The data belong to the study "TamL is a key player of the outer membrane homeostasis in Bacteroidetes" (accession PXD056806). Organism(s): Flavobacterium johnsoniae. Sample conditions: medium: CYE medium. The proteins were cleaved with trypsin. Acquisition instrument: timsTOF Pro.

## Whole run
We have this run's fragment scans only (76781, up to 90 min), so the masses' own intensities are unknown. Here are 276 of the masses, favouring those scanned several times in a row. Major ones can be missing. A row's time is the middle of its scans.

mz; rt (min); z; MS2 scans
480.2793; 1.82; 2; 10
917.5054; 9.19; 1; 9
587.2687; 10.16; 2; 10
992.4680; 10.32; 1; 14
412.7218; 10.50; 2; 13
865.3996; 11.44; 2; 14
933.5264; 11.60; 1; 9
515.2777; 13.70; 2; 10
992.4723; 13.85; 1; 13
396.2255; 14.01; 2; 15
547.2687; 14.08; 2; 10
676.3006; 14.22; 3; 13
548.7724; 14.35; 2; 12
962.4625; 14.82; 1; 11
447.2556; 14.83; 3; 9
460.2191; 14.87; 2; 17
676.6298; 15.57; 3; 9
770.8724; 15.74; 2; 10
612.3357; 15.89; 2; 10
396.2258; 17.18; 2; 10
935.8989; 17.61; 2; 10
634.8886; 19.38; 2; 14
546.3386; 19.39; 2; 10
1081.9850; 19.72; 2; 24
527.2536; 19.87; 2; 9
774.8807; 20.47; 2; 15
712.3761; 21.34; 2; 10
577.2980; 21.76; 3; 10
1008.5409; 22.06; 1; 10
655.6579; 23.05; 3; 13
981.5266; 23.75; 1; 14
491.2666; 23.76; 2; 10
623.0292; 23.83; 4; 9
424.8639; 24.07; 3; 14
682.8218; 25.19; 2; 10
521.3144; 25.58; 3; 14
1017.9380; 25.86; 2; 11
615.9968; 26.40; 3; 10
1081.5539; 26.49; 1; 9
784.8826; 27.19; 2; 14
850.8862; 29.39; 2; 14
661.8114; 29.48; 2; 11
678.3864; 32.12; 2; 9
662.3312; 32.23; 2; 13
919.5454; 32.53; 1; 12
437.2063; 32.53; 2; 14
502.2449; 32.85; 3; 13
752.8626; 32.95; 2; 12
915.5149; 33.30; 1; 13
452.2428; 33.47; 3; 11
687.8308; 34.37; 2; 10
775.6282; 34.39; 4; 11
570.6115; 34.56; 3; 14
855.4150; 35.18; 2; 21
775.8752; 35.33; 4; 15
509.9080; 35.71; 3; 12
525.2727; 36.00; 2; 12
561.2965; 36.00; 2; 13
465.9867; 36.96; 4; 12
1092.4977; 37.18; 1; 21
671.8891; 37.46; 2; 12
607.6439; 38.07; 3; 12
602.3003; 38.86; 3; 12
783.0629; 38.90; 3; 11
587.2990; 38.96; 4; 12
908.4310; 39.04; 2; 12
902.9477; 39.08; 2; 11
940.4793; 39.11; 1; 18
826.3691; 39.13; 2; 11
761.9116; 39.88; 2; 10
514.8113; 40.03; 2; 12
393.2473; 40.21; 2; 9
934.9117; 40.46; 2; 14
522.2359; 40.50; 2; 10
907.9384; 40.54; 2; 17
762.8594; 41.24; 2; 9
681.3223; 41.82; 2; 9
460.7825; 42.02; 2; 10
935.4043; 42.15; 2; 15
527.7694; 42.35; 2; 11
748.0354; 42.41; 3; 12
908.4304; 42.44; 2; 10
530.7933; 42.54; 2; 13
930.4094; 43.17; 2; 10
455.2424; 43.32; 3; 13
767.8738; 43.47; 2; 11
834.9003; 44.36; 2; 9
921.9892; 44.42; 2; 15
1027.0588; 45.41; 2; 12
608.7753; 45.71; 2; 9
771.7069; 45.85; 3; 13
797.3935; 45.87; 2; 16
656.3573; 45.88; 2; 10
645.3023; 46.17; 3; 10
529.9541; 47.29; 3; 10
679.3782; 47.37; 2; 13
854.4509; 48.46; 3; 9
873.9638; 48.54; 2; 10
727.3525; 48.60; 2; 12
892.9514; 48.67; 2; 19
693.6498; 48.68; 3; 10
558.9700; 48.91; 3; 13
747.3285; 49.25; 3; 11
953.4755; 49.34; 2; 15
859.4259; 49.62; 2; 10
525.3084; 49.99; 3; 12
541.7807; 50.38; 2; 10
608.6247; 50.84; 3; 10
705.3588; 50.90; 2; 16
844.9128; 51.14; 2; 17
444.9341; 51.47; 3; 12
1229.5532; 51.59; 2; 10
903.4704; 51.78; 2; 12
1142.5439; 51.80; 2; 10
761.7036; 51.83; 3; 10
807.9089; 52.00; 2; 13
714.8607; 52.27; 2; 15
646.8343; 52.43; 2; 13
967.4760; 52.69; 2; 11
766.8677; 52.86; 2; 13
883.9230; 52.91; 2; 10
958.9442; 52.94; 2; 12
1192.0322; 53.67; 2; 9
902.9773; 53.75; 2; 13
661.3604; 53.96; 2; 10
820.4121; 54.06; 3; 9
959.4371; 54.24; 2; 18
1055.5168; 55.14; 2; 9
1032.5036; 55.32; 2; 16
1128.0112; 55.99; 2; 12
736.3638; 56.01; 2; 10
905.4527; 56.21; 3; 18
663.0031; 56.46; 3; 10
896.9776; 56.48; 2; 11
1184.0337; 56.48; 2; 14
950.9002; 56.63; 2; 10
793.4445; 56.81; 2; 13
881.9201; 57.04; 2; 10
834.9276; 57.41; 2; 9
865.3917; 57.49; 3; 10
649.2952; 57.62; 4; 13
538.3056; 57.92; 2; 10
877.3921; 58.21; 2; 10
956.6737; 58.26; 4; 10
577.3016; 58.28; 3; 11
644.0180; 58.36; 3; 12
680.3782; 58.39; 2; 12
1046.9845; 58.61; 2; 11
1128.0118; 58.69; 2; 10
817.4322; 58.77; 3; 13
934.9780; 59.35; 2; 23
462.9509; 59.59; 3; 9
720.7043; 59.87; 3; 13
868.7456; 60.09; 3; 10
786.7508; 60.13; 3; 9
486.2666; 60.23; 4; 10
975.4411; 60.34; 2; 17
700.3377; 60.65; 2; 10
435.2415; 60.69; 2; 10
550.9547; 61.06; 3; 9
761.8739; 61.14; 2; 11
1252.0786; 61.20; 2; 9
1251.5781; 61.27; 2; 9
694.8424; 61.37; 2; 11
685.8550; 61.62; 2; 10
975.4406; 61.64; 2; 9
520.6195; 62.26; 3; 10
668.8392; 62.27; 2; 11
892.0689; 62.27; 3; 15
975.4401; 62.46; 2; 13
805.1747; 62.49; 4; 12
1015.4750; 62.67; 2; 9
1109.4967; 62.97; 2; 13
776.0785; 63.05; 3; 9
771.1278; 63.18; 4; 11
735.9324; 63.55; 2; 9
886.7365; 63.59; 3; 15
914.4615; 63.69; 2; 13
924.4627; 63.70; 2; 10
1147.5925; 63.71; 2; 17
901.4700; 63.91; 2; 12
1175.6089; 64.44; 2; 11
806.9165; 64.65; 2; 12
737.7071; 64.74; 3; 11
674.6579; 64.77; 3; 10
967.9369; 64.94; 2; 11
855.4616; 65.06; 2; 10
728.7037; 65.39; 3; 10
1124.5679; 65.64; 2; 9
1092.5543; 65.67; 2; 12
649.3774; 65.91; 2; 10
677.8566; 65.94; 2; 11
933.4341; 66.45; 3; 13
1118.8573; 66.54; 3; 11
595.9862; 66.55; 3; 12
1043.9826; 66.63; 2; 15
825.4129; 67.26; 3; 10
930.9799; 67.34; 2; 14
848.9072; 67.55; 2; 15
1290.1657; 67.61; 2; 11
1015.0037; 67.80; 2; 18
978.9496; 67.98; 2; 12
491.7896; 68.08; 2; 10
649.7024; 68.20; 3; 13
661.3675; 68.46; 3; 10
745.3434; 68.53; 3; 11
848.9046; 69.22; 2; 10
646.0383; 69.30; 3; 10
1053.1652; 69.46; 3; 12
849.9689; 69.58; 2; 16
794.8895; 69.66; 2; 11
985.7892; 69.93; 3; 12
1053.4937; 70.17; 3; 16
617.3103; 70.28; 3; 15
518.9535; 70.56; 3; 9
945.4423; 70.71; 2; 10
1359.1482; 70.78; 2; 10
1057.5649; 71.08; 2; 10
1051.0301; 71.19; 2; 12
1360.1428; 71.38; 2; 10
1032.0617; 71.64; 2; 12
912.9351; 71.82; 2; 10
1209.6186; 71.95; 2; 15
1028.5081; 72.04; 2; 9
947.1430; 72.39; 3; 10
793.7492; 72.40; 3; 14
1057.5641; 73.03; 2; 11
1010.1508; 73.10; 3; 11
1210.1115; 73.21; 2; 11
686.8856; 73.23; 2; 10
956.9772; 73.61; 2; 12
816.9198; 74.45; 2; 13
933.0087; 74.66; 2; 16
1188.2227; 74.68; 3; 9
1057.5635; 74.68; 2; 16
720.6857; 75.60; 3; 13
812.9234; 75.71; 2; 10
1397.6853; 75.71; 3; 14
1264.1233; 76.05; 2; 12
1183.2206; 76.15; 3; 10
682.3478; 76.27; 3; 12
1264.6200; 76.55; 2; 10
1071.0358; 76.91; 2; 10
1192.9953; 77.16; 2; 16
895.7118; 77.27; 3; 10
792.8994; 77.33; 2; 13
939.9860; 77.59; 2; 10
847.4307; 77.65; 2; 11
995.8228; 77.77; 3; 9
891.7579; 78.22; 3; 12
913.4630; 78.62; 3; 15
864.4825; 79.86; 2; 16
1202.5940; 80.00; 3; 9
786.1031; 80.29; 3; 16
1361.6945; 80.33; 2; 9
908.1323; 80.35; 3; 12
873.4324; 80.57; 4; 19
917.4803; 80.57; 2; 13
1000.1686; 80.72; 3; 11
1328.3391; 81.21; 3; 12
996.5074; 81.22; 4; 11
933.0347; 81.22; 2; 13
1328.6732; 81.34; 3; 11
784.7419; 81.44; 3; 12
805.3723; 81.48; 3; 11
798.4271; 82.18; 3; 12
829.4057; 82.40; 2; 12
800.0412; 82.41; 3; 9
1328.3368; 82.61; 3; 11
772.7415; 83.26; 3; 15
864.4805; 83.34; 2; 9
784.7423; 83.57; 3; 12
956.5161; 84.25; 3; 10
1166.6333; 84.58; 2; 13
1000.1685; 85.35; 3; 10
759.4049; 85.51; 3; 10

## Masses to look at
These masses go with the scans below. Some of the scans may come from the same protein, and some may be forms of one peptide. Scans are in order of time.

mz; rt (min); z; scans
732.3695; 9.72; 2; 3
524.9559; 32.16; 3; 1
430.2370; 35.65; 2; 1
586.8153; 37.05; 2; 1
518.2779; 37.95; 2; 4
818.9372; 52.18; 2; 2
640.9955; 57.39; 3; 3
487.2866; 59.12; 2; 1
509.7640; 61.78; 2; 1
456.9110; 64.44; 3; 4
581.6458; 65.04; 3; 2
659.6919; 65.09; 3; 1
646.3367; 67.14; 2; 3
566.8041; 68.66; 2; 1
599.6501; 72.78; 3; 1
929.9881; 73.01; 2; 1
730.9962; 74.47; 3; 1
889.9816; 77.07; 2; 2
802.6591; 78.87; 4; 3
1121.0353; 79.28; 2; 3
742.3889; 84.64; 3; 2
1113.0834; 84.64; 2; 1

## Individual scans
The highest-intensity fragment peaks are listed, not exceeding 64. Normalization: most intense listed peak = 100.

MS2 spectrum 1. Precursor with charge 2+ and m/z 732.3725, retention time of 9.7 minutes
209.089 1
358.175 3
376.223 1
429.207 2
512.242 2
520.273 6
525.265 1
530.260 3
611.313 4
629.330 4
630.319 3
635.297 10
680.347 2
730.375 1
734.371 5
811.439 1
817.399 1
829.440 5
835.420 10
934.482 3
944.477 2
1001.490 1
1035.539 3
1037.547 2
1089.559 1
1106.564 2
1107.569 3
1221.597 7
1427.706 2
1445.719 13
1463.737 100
Putative IDs:
1. NKDATVTVN(deam)GSTQK	secure
Protein: GspD-like type II secretion system secretin protein (Fjoh_0618, A5FMB4)
Fragment matches: y(3)+ +TQK = 376.223, y(5)+ +GS = 520.273, y(6)+ +N(deam) = 635.297, y(7)+ +V = 734.371, y(8)+ +T = 835.420, y(9)+ +V = 934.482, y(10)+ +T = 1035.539, y(11)+ +A = 1106.564, y(12)+ +D = 1221.597, y(12)++ = 611.313, b(3)+ +NKD = 358.175, b(4)+ +A = 429.207, b(5)+ +T = 530.260, b(6)+ +V = 629.330, b(7)+ +T = 730.375, b(8)+ +V = 829.440, b(9)+ +N(deam) = 944.477, b(10)+ +G = 1001.490, y(8)-H2O+ = 817.399, y(11)-NH3+ = 1089.559, b(5)-H2O+ = 512.242, b(8)-H2O+ = 811.439, precursor+ = 1463.737, y(11)+ 13C = 1107.569

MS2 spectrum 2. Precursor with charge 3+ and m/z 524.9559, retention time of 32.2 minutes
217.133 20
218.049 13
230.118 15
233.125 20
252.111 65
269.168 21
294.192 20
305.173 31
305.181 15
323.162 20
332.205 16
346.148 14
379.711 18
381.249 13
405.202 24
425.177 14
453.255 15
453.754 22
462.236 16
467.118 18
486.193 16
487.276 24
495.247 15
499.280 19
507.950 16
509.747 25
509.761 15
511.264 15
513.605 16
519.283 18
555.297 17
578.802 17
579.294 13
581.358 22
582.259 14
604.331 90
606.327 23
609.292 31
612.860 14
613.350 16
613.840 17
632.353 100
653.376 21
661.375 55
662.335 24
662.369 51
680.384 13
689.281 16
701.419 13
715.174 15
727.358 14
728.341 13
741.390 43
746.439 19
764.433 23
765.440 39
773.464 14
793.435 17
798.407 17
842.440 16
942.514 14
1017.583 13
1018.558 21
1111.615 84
Putative IDs:
1. NHPIGIVTHADLASK	secure
Protein: CBS domain-containing protein (SAMN05444388_110129, A0A1M5STL0)
Fragment matches: y(3)+ +ASK = 305.181, y(6)+ +ADL = 604.331, y(7)+ +H = 741.390, y(8)+ +T = 842.440, y(11)+ +GIV = 1111.615, y(12)++ +I = 612.860, y(13)++ +P = 661.375, b(2)+ +NH = 252.111, b(6)+ = 632.353, precursor-NH3+++ = 519.283, internal PIGI = 381.249, internal THAD = 425.177

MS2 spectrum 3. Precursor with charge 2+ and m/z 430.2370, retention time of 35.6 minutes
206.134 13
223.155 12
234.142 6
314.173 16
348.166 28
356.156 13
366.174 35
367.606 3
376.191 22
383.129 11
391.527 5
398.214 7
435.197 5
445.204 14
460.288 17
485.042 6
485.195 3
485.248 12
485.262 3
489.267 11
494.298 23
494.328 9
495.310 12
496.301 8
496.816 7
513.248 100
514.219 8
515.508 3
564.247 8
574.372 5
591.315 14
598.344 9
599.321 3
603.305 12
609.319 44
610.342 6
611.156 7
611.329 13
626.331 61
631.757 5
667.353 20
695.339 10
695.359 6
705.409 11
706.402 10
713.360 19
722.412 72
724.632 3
Putative IDs:
1. HLDFLSK	secure
Protein: Outer membrane lipoprotein carrier protein (SAMN05444388_101862, A0A1M5HHD4)
Fragment matches: y(2)+ +SK = 234.142, y(4)+ +FL = 494.298, y(5)+ +D = 609.319, y(6)+ +L = 722.412, b(3)+ +HLD = 366.174, b(4)+ +F = 513.248, b(5)+ +L = 626.331, b(6)+ +S = 713.360, y(5)-H2O+ = 591.315, b(3)-H2O+ = 348.166, b(6)-H2O+ = 695.359, a(2)+ = 223.155, a(4)+ = 485.248, internal LDFL = 489.267

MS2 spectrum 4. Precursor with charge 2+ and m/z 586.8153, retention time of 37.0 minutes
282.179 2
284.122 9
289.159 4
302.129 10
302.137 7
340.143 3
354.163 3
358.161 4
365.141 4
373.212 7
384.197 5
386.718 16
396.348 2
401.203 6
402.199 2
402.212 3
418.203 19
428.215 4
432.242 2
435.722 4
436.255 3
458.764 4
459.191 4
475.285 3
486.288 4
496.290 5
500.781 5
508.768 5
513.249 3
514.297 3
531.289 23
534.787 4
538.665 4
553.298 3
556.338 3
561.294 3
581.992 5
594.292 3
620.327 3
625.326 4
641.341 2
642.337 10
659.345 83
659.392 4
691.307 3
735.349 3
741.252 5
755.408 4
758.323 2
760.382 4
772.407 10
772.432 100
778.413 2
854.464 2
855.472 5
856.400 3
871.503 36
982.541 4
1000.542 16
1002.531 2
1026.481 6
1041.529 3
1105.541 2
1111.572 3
Putative IDs:
1. ATEVIQLENR	secure
Protein: GspD-like type II secretion system secretin protein (Fjoh_0618, A5FMB4)
Fragment matches: y(2)+ +NR = 289.159, y(3)+ +E = 418.203, y(4)+ +L = 531.289, y(5)+ +Q = 659.345, y(6)+ +I = 772.432, y(6)++ = 386.718, y(7)+ +V = 871.503, y(7)++ = 436.255, y(8)+ +E = 1000.542, y(8)++ = 500.781, b(3)+ +ATE = 302.137, b(4)+ +V = 401.203, b(6)+ +IQ = 642.337, y(5)-H2O+ = 641.341, y(6)-NH3+ = 755.408, y(7)-NH3+ = 854.464, y(8)-H2O+ = 982.541, b(3)-H2O+ = 284.122, b(6)-NH3+ = 625.326

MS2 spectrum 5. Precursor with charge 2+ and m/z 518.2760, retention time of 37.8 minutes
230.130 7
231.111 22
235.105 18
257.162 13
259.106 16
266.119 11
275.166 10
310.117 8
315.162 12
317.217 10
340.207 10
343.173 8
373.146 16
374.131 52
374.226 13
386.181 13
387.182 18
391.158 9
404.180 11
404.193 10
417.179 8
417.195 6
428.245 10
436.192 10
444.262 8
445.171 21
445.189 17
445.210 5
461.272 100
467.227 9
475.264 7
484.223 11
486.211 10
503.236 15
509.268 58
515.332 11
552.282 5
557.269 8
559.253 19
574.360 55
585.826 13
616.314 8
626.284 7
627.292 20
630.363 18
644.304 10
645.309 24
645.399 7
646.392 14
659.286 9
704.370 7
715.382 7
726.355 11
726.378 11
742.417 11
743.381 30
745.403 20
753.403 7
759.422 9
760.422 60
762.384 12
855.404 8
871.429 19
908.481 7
Putative IDs:
1. QFDALSVQK	secure
Protein: GspD-like type II secretion system secretin protein (Fjoh_0618, A5FMB4)
Fragment matches: y(2)+ +QK = 275.166, y(4)+ +SV = 461.272, y(5)+ +L = 574.360, y(6)+ +A = 645.399, y(7)+ +D = 760.422, b(3)+ +QFD = 391.158, y(2)-H2O+ = 257.162, y(7)-H2O+ = 742.417, b(2)-NH3+ = 259.106, b(3)-H2O+ = 373.146, b(3)-NH3+ = 374.131, b(4)-NH3+ = 445.171, b(5)-H2O+ = 557.269, b(6)-H2O+ = 644.304, b(7)-H2O+ = 743.381, b(8)-H2O+ = 871.429, precursor-H2O++ = 509.268

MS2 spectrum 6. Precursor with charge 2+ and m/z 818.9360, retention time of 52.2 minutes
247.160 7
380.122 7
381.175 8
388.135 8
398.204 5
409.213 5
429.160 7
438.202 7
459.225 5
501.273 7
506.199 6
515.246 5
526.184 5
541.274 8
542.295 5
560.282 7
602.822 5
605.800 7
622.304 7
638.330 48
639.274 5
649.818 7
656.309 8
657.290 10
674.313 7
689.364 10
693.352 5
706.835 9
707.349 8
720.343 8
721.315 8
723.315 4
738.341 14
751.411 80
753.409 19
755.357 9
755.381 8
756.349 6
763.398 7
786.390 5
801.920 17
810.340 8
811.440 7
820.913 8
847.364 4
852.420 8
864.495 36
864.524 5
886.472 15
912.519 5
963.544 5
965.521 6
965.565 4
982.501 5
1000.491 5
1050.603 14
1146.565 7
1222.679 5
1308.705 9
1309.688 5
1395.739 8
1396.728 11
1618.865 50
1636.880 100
Putative IDs:
1. QISSGNSVIIGTAYAR	secure
Protein: Carboxypeptidase regulatory-like domain-containing protein (SAMN05444388_104406, A0A1M5N398)
Fragment matches: y(3)+ +YAR = 409.213, y(6)+ +GTA = 638.330, y(7)+ +I = 751.411, y(8)+ +I = 864.495, y(9)+ +V = 963.544, y(10)+ +S = 1050.603, y(13)+ +SGN = 1308.705, y(14)+ +S = 1395.739, b(7)+ = 674.313, b(9)+ +VI = 886.472, y(12)-NH3++ = 602.822, y(14)-H2O++ = 689.364, b(4)-H2O+ = 398.204, b(7)-H2O+ = 656.309, b(7)-NH3+ = 657.290, b(8)-H2O+ = 755.357, b(8)-NH3+ = 756.349, b(10)-NH3+ = 982.501, precursor+ = 1636.880

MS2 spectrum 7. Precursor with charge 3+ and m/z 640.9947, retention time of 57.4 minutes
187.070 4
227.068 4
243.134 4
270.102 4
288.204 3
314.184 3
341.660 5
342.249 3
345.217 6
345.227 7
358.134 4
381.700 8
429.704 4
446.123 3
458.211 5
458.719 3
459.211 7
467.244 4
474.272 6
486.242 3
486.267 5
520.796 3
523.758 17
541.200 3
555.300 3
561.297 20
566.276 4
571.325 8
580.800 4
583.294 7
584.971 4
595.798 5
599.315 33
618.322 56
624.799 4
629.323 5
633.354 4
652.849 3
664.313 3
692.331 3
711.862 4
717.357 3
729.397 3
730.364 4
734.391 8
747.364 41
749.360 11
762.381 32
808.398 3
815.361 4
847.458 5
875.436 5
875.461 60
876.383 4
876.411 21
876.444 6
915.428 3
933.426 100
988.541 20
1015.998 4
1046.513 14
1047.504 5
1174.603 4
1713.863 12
Putative IDs:
1. KQDNLYLIGEEGSEGLR	secure
Protein: GspD-like type II secretion system secretin protein (Fjoh_0618, A5FMB4)
Fragment matches: y(2)+ +LR = 288.204, y(3)+ +G = 345.227, y(4)+ +E = 474.272, y(5)+ +S = 561.297, y(6)+ +G = 618.322, y(7)+ +E = 747.364, y(8)+ +E = 876.411, y(9)+ +G = 933.426, y(10)+ +I = 1046.513, y(10)++ = 523.758, b(5)+ = 599.315, b(6)+ +Y = 762.381, b(6)++ = 381.700, b(7)+ +L = 875.461, b(8)+ +I = 988.541, b(10)+ +GE = 1174.603, y(8)-H2O++ = 429.704, y(9)-H2O+ = 915.428, y(9)-H2O++ = 458.211, b(8)-NH3++ = 486.267, b(15)-H2O++ = 808.398, a(5)+ = 571.325, internal GE = 187.070, internal QDN = 358.134

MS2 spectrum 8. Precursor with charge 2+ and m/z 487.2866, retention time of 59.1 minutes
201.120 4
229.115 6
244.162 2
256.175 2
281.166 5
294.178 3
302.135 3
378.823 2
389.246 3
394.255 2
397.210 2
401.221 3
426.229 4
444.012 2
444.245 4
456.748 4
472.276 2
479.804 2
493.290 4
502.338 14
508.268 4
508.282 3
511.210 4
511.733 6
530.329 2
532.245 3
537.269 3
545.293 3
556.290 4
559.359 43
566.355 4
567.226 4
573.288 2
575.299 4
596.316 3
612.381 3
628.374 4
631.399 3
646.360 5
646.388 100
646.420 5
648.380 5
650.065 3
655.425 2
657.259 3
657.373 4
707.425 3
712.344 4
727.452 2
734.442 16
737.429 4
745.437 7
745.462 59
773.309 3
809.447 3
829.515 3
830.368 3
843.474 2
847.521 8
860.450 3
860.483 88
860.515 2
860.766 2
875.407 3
Putative IDs:
1. IDVSGLTLR	secure
Protein: GspD-like type II secretion system secretin protein (Fjoh_0618, A5FMB4)
Fragment matches: y(3)+ +TLR = 389.246, y(4)+ +L = 502.338, y(5)+ +G = 559.359, y(6)+ +S = 646.388, y(7)+ +V = 745.462, y(8)+ +D = 860.483, b(2)+ +ID = 229.115, y(6)-H2O+ = 628.374, y(7)-H2O+ = 727.452, y(8)-NH3+ = 843.474, b(4)-H2O+ = 397.210, a(2)+ = 201.120, internal DVS = 302.135

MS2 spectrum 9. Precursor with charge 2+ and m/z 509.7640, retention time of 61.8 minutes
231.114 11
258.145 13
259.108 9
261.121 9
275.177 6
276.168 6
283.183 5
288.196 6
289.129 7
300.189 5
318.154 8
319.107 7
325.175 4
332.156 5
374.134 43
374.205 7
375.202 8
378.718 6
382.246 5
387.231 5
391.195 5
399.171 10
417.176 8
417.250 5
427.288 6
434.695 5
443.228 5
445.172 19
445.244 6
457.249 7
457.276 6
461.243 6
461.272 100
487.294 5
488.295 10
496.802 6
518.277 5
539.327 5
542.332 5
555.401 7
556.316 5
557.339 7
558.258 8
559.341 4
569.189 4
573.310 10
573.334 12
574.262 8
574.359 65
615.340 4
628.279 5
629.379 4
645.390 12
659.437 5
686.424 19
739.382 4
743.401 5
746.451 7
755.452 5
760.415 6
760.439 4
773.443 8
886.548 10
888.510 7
Compared with scan 5, the neutral mass is about 17.02 Da lighter. The peaks in common include that scan's y(4)+, y(5)+, y(6)+ and y(7)+. Moved by the same mass: scan 5's b(3)+ to 374.134.
Putative IDs:
1. (pyro)-QFDALSVQK	secure
Protein: GspD-like type II secretion system secretin protein (Fjoh_0618, A5FMB4)
Fragment matches: y(2)+ +QK = 275.177, y(4)+ +SV = 461.272, y(5)+ +L = 574.359, y(6)+ +A = 645.390, y(7)+ +D = 760.415, b(2)+ +(pyro)-QF = 259.108, b(3)+ +D = 374.134, b(4)+ +A = 445.172, b(5)+ +L = 558.258, y(2)-NH3+ = 258.145, y(5)-NH3+ = 557.339, y(7)-NH3+ = 743.401, y(8)-H2O++ = 445.244, a(2)+ = 231.114, a(4)+ = 417.176

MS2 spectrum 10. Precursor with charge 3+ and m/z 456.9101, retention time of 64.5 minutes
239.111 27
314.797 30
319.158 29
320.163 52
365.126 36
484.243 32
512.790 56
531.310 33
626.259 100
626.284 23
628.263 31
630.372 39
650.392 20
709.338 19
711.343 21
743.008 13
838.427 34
Putative IDs:
1. HEMLDIVIVDGK	uncertain
2. HEMLDLVVIDGK	outside chance
The fragments do not clearly separate these candidates.
Protein: succinate dehydrogenase (SAMN05444388_109143, A0A1M5S6G5) (or a close relative), if the peptide is right
Fragment matches (top candidate): y(3)+ +DGK = 319.158, y(5)+ +IV = 531.310, y(6)+ +V = 630.372, b(5)+ = 626.259, b(7)+ +IV = 838.427, a(2)+ = 239.111

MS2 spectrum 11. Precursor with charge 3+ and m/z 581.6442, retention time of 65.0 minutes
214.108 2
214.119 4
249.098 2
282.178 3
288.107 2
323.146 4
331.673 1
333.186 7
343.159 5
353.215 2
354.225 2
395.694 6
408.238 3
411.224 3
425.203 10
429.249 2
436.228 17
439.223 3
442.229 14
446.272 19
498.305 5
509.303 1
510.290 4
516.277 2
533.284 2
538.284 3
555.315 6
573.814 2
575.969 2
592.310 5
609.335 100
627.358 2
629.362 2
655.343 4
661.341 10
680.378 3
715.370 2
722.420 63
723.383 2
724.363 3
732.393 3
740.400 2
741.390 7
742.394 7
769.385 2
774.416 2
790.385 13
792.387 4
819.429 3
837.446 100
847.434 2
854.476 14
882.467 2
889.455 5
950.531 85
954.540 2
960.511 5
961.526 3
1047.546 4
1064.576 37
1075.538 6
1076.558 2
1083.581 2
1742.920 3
Putative IDs:
1. HQGLPQEVLNEN(-nh3)LLR	favoured
Protein: Alpha-S1-casein (CSN1S1, P02662, Bos taurus), a common contaminant, if the peptide is right
Fragment matches: y(4)+ = 498.305, y(6)+ +NE = 741.390, y(7)+ +L = 854.476, b(3)+ +HQG = 323.146, b(4)+ +L = 436.228, b(5)+ +P = 533.284, b(6)+ +Q = 661.341, b(7)+ +E = 790.385, b(7)++ = 395.694, b(8)+ +V = 889.455, y(5)-H2O+ = 609.335, y(6)-H2O+ = 723.383, y(6)-NH3+ = 724.363, y(7)-NH3+ = 837.446, y(9)-H2O+ = 1064.576, b(2)-NH3+ = 249.098, a(4)+ = 408.238, precursor-NH3+++ = 575.969, precursor+ = 1742.920

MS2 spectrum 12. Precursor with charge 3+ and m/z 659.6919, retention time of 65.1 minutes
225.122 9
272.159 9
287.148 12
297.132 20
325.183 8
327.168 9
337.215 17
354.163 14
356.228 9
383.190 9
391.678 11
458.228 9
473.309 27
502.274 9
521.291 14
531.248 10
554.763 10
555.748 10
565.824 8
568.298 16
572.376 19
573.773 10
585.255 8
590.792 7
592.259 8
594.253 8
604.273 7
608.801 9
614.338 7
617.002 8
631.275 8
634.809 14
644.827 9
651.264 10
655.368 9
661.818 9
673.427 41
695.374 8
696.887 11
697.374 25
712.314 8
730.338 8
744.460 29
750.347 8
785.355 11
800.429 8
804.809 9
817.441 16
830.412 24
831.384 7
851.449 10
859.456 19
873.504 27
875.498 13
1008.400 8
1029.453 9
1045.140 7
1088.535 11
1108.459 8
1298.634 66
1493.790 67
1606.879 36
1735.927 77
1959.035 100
Putative IDs:
1. QIELTFDKEEATVVQVK	secure
Protein: Outer membrane lipoprotein carrier protein (SAMN05444388_101862, A0A1M5HHD4)
Fragment matches: y(4)+ = 473.309, y(5)+ +V = 572.376, y(6)+ +T = 673.427, y(6)++ = 337.215, y(7)+ +A = 744.460, y(8)+ +E = 873.504, y(10)++ +KE = 565.824, y(13)+ +TFD = 1493.790, y(14)+ +L = 1606.879, y(15)+ +E = 1735.927, y(16)+++ +I = 617.002, y(3)-H2O+ = 356.228, y(11)-H2O++ = 614.338, y(15)-H2O++ = 859.456, b(2)-NH3+ = 225.122, b(3)-NH3+ = 354.163, b(5)-NH3+ = 568.298, b(10)-NH3++ = 608.801, internal ATV = 272.159, internal KEEA = 458.228

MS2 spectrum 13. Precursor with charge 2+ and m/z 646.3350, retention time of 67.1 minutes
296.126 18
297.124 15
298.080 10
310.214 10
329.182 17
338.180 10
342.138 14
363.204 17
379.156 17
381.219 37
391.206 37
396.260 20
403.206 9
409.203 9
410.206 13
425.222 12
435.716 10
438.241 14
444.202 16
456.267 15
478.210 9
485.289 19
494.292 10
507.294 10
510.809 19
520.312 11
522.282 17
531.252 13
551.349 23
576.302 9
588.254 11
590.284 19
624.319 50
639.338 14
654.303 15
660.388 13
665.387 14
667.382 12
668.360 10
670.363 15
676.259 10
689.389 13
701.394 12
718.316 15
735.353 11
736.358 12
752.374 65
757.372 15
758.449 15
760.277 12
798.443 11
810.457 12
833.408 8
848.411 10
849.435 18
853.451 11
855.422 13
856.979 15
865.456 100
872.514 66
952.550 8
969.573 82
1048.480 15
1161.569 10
Putative IDs:
1. EPSLLQWQYK	probable
Protein: Outer membrane lipoprotein carrier protein (SAMN05444388_101862, A0A1M5HHD4)
Fragment matches: y(3)+ +QYK = 438.241, y(4)+ +W = 624.319, y(5)+ +Q = 752.374, y(6)+ +L = 865.456, b(6)+ = 668.360, y(5)-NH3+ = 735.353, b(3)-H2O+ = 296.126, b(4)-H2O+ = 409.203, b(5)-H2O+ = 522.282, internal WQY = 478.210

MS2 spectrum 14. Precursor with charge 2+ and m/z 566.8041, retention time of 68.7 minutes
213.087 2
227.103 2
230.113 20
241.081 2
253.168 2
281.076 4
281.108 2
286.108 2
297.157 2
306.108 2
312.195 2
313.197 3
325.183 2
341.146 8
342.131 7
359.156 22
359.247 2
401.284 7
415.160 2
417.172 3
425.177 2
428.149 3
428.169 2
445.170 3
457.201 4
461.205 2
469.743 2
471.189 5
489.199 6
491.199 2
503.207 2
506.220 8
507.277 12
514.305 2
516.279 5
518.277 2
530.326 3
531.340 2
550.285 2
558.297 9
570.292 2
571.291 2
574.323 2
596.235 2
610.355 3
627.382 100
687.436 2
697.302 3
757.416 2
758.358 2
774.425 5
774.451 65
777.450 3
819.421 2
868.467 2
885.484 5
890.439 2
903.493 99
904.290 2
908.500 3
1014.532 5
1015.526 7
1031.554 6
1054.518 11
Putative IDs: unknown

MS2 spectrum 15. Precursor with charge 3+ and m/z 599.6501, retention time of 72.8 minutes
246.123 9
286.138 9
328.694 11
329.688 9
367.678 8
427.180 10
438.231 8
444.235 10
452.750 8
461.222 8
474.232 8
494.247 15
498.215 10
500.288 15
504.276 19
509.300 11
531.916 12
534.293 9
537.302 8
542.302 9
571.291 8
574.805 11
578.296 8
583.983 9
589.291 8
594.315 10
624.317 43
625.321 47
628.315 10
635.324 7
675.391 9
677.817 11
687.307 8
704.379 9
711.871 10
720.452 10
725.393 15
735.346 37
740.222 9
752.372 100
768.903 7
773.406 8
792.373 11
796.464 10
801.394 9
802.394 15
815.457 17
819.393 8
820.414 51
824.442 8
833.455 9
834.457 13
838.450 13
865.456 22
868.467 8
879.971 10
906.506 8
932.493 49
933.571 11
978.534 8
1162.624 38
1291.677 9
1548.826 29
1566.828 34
Against scan 13, this peptide measures about 505.27 Da heavier. Shared peaks include scan 13's y(3)+, y(4)+, y(5)+ and y(6)+.
Putative IDs:
1. MVFKEPSLLQWQYK	secure
Protein: Outer membrane lipoprotein carrier protein (SAMN05444388_101862, A0A1M5HHD4)
Fragment matches: y(3)+ +QYK = 438.231, y(4)+ +W = 624.317, y(5)+ +Q = 752.372, y(6)+ +L = 865.456, y(7)+ +L = 978.534, y(9)+ +PS = 1162.624, y(10)+ +E = 1291.677, y(12)+ +FK = 1566.828, y(13)++ +V = 833.455, b(5)+ = 635.324, b(7)+ +PS = 819.393, b(8)+ +L = 932.493, y(5)-NH3+ = 735.346, y(12)-H2O+ = 1548.826, y(13)-H2O++ = 824.442, b(7)-H2O+ = 801.394, b(7)-NH3+ = 802.394, internal PSLLQW = 725.393

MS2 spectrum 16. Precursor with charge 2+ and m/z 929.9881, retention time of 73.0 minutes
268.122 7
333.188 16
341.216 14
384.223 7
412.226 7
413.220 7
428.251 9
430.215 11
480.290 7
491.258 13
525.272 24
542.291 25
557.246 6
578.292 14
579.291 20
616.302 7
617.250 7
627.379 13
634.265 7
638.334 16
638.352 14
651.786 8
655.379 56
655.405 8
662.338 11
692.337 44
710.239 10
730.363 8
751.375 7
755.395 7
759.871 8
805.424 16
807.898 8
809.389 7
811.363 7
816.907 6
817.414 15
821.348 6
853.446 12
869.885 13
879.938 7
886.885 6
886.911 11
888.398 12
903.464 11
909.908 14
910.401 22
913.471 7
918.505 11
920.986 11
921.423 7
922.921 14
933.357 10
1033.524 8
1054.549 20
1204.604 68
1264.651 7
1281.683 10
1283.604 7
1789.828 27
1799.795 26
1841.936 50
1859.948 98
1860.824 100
Putative IDs:
1. LINSNIGNDILNSGTWK	secure
Protein: GspD-like type II secretion system secretin protein (Fjoh_0618, A5FMB4)
Fragment matches: y(2)+ +WK = 333.188, y(4)+ +GT = 491.258, y(5)+ +S = 578.292, y(6)+ +N = 692.337, y(7)+ +L = 805.424, y(8)+ +I = 918.505, y(9)+ +D = 1033.524, y(11)+ +GN = 1204.604, y(14)++ +SNI = 759.871, y(15)++ +N = 816.907, b(3)+ +LIN = 341.216, b(4)+ +S = 428.251, b(5)+ +N = 542.291, b(6)+ +I = 655.379, b(10)+ = 1054.549, b(12)+ +LN = 1281.683, y(14)-NH3++ = 751.375, y(15)-H2O++ = 807.898, b(5)-NH3+ = 525.272, b(6)-NH3+ = 638.352, b(12)-NH3+ = 1264.651, a(6)+ = 627.379, precursor-H2O++ = 920.986

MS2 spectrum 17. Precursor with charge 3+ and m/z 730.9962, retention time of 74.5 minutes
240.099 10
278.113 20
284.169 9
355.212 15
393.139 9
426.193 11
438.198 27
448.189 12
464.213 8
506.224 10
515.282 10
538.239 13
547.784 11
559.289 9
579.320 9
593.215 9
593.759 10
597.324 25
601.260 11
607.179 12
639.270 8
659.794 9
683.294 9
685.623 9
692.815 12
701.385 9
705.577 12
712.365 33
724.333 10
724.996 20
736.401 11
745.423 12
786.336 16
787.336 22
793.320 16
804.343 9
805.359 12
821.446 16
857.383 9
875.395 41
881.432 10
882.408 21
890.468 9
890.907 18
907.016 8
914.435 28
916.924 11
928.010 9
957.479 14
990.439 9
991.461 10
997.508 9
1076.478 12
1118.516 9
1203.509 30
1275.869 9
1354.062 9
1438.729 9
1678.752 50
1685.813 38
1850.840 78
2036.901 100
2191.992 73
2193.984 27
Putative IDs:
1. GPGEATGSFALEC(cam)AMDELAHK	secure
Protein: Xanthine dehydrogenase, molybdenum binding subunit apoprotein (Fjoh_4200, A5FC64)
Fragment matches: y(2)+ +HK = 284.169, y(3)+ +A = 355.212, y(5)+ +EL = 597.324, y(6)+ +D = 712.365, y(8)+ +AM = 914.435, y(10)+ +EC(cam) = 1203.509, y(15)+ = 1678.752, y(17)+ +AT = 1850.840, y(18)++ +E = 990.439, y(19)+ +G = 2036.901, b(9)+ = 804.343, b(10)+ +A = 875.395, y(5)-H2O+ = 579.320, y(17)-H2O++ = 916.924, b(8)-H2O+ = 639.270, b(9)-H2O+ = 786.336, b(10)-H2O+ = 857.383, precursor-H2O+++ = 724.996

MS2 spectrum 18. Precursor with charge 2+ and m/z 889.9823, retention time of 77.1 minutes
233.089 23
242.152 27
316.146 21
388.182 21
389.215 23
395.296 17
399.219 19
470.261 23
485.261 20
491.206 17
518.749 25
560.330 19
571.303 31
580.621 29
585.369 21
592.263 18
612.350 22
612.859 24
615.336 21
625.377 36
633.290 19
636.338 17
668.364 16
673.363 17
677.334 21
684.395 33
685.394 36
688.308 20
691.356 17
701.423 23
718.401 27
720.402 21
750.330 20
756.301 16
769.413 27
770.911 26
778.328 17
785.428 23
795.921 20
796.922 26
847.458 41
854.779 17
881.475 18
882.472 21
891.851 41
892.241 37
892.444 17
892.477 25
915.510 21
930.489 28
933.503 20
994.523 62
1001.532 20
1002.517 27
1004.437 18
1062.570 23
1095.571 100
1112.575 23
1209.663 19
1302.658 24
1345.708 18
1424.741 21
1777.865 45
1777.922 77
Putative IDs:
1. GIAITDLTFENGLISSK	secure
Protein: Xanthine dehydrogenase, molybdenum binding subunit apoprotein (Fjoh_4200, A5FC64)
Fragment matches: y(7)+ = 718.401, y(8)+ +E = 847.458, y(9)+ +F = 994.523, y(10)+ +T = 1095.571, y(13)+ +TDL = 1424.741, y(14)++ +I = 769.413, b(3)+ +GIA = 242.152, b(6)+ +ITD = 571.303, b(7)+ +L = 684.395, b(8)+ +T = 785.428, b(13)+ = 1345.708, y(15)-H2O++ = 795.921, precursor-NH3++ = 881.475
Probable second peptide in the scan: TMMIDWANDDVNLLK (2+, m/z 889.93): y(6)+ = 701.423, b(6)+ = 778.328, y(8)+ = 930.489, y(9)+ = 1001.532

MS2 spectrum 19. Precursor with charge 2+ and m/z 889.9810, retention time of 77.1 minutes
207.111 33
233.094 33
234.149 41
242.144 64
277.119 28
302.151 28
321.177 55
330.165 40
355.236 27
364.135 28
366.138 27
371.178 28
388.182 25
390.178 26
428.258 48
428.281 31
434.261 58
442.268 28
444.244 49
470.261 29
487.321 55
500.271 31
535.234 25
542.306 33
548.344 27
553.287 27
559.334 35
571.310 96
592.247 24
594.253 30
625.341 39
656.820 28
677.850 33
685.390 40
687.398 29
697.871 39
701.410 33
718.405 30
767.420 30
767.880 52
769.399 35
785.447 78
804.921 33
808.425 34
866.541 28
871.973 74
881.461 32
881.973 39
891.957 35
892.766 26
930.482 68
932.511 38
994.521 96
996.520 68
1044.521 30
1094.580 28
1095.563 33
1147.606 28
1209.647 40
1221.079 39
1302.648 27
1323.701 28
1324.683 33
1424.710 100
The same precursor as scan 18 and at about the same time. The peaks in common include scan 18's b(6)+, y(7)+, y(9)+, y(10)+, y(13)+ and y(14)++.
Putative IDs:
1. GIAITDLTFENGLISSK	secure
Protein: Xanthine dehydrogenase, molybdenum binding subunit apoprotein (Fjoh_4200, A5FC64)
Fragment matches: y(2)+ +SK = 234.149, y(3)+ +S = 321.177, y(4)+ +I = 434.261, y(7)+ +NGL = 718.405, y(9)+ +FE = 994.521, y(10)+ +T = 1095.563, y(12)+ +DL = 1323.701, y(13)+ +T = 1424.710, y(14)++ +I = 769.399, y(15)++ +A = 804.921, b(4)+ = 355.236, b(6)+ +TD = 571.310, b(8)+ +LT = 785.447, b(9)+ +F = 932.511, b(6)-H2O+ = 553.287, b(8)-H2O+ = 767.420, precursor-NH3++ = 881.461, internal ITD = 330.165

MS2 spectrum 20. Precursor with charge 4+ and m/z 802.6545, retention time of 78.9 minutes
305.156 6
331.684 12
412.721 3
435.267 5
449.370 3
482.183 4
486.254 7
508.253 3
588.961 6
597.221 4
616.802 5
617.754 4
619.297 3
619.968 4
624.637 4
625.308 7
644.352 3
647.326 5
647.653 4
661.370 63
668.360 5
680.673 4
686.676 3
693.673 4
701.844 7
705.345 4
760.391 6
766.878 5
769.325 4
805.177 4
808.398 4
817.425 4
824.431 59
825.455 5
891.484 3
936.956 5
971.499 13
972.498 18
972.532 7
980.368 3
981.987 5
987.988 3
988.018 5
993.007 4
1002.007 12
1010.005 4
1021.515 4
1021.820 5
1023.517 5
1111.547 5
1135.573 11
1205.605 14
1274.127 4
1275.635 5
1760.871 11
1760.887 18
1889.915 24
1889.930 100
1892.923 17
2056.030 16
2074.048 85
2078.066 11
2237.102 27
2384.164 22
Putative IDs:
1. EGIHAQQKEPMIGVNQELAYFYPELFR	probable
Protein: Alpha-S1-casein (CSN1S1, P02662, Bos taurus), a common contaminant
Fragment matches: y(3)+ +LFR = 435.267, y(5)+ +PE = 661.370, y(6)+ +Y = 824.431, y(6)++ = 412.721, y(7)+ +F = 971.499, y(7)++ = 486.254, y(9)+ +AY = 1205.605, b(5)+ = 508.253, b(9)+ = 1021.515, b(11)++ +PM = 625.308, b(16)+ = 1760.871, b(17)+ +E = 1889.915, b(18)++ +L = 1002.007, b(19)+ +A = 2074.048, b(20)+ +Y = 2237.102, b(21)+ +F = 2384.164, b(22)++ +Y = 1274.127, y(2)-NH3+ = 305.156, y(5)-NH3+ = 644.352, b(11)-NH3++ = 616.802, b(13)-NH3++ = 701.844, b(15)-NH3++ = 808.398, b(17)-NH3++ = 936.956, b(18)-H2O++ = 993.007, b(19)-H2O+ = 2056.030

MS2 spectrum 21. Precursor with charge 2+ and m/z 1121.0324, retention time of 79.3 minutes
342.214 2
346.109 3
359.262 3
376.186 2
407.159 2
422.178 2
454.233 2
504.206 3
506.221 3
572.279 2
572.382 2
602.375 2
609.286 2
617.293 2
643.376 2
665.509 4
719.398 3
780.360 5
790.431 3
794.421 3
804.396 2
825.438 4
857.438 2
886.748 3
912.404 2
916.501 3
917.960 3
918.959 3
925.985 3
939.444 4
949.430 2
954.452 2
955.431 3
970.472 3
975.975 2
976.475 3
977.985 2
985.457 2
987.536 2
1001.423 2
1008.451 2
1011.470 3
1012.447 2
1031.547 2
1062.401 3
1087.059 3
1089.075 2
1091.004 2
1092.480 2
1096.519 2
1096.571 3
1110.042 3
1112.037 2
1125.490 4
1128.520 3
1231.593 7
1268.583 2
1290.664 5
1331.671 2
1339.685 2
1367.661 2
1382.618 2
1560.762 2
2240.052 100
Putative IDs:
1. YENPLYMVEDAGAADLISGGR	probable
Protein: Flavin-dependent oxidoreductase, luciferase family (Includes alkanesulfonate monooxygenase SsuD and methylene tetrahydromethanopterin reductase) (SAMN05444388_104390, A0A1M5N213)
Fragment matches: y(6)+ = 602.375, y(10)+ = 916.501, y(11)+ +A = 987.536, y(13)+ +ED = 1231.593, y(18)++ = 917.960, b(3)+ +YEN = 407.159, b(4)+ +P = 504.206, b(5)+ +L = 617.293, b(6)+ +Y = 780.360, b(12)+ = 1382.618, precursor-H2O++ = 1112.037

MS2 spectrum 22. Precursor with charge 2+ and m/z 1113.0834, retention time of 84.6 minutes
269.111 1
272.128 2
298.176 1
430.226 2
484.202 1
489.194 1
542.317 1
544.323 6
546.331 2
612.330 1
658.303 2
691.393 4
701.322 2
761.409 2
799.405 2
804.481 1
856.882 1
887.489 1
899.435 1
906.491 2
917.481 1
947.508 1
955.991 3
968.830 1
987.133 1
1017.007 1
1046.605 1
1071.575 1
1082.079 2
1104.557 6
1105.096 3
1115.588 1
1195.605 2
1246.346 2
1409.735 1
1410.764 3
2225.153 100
Putative IDs:
1. TTLSADNITFDELLFHIFK	probable
Protein: GspD-like type II secretion system secretin protein (Fjoh_0618, A5FMB4)
Fragment matches: y(4)+ = 544.323, y(5)+ +F = 691.393, y(6)+ +L = 804.481, y(8)+ +EL = 1046.605, y(11)+ +TFD = 1409.735, b(3)-H2O+ = 298.176, b(9)-H2O+ = 899.435, precursor-NH3++ = 1104.557, precursor+ = 2225.153

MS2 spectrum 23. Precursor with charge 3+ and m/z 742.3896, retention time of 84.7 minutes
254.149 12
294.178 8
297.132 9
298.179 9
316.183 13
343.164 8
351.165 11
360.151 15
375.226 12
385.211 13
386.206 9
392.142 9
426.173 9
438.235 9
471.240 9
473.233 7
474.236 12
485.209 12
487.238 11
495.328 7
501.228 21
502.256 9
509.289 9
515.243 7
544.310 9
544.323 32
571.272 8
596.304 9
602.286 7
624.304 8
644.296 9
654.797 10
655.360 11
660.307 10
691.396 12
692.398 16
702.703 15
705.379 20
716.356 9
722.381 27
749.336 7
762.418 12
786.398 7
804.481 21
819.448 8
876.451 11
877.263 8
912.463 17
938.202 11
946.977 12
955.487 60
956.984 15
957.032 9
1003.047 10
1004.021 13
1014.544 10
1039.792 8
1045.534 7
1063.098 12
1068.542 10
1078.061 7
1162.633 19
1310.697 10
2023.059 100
Same neutral mass as scan 22, in a different charge state and at about the same time. The peaks in common include scan 22's y(4)+, y(5)+ and y(6)+.
Putative IDs:
1. TTLSADNITFDELLFHIFK	probable
Protein: GspD-like type II secretion system secretin protein (Fjoh_0618, A5FMB4)
Fragment matches: y(2)+ +FK = 294.178, y(4)+ +HI = 544.323, y(5)+ +F = 691.396, y(6)+ +L = 804.481, y(11)++ = 705.379, y(14)++ +DNI = 876.451, y(16)++ +SA = 955.487, y(17)+ +L = 2023.059, b(3)+ +TTL = 316.183, y(16)-NH3++ = 946.977, b(3)-H2O+ = 298.179, b(4)-H2O+ = 385.211, b(6)-H2O+ = 571.272, internal DNI = 343.164, internal FDE = 392.142

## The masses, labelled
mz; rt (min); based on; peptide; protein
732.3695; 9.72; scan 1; NKDATVTVN(deam)GSTQK; GspD-like type II secretion system secretin protein (A5FMB4)
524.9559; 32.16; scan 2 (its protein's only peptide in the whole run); NHPIGIVTHADLASK; CBS domain-containing protein (A0A1M5STL0) (rests on one peptide)
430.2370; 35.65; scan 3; HLDFLSK; Outer membrane lipoprotein carrier protein (A0A1M5HHD4)
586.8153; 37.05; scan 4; ATEVIQLENR; GspD-like type II secretion system secretin protein (A5FMB4)
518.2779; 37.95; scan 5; QFDALSVQK; GspD-like type II secretion system secretin protein (A5FMB4)
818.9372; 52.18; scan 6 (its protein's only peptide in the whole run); QISSGNSVIIGTAYAR; Carboxypeptidase regulatory-like domain-containing protein (A0A1M5N398) (rests on one peptide)
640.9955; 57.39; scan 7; KQDNLYLIGEEGSEGLR; GspD-like type II secretion system secretin protein (A5FMB4)
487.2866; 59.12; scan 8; IDVSGLTLR; GspD-like type II secretion system secretin protein (A5FMB4)
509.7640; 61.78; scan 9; (pyro)-QFDALSVQK; GspD-like type II secretion system secretin protein (A5FMB4)
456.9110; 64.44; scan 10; HEMLDIVIVDGK (only a guess); succinate dehydrogenase (A0A1M5S6G5) (or a close relative), if the peptide is right
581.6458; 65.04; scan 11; HQGLPQEVLNEN(-nh3)LLR (uncertain); CSN1S1 of Bos taurus, a contaminant, if the peptide is right
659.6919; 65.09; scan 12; QIELTFDKEEATVVQVK; Outer membrane lipoprotein carrier protein (A0A1M5HHD4)
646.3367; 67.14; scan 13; EPSLLQWQYK; Outer membrane lipoprotein carrier protein (A0A1M5HHD4)
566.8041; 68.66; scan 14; unknown; -
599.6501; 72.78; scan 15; MVFKEPSLLQWQYK; Outer membrane lipoprotein carrier protein (A0A1M5HHD4)
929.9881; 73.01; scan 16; LINSNIGNDILNSGTWK; GspD-like type II secretion system secretin protein (A5FMB4)
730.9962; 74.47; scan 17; GPGEATGSFALEC(cam)AMDELAHK; Xanthine dehydrogenase, molybdenum binding subunit apoprotein (A5FC64)
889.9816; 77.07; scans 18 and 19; GIAITDLTFENGLISSK; Xanthine dehydrogenase, molybdenum binding subunit apoprotein (A5FC64)
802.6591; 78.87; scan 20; EGIHAQQKEPMIGVNQELAYFYPELFR; CSN1S1 of Bos taurus, a contaminant
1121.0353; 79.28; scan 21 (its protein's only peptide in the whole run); YENPLYMVEDAGAADLISGGR; Flavin-dependent oxidoreductase, luciferase family (Includes alkanesulfonate monooxygenase SsuD and methylene tetrahydromethanopterin reductase) (A0A1M5N213) (rests on one peptide)
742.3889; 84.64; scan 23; TTLSADNITFDELLFHIFK; GspD-like type II secretion system secretin protein (A5FMB4)
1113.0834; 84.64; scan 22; TTLSADNITFDELLFHIFK; GspD-like type II secretion system secretin protein (A5FMB4)

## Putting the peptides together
- Scans 1, 4, 5, 7, 8, 9, 16, 22 and 23: 7 peptides of GspD-like type II secretion system secretin protein (Fjoh_0618, A5FMB4). These scans cover residues 30-38, 47-55, 212-225, 284-302, 310-336 and 506-522 of its 634 residues.
- Scans 3, 12, 13 and 15: 4 peptides of Outer membrane lipoprotein carrier protein (SAMN05444388_101862, A0A1M5HHD4). These scans cover residues 54-60, 68-81 and 163-179 of its 208 residues.
- Scans 17, 18 and 19: 2 peptides of Xanthine dehydrogenase, molybdenum binding subunit apoprotein (Fjoh_4200, A5FC64). These scans cover residues 343-363 and 533-549 of its 733 residues.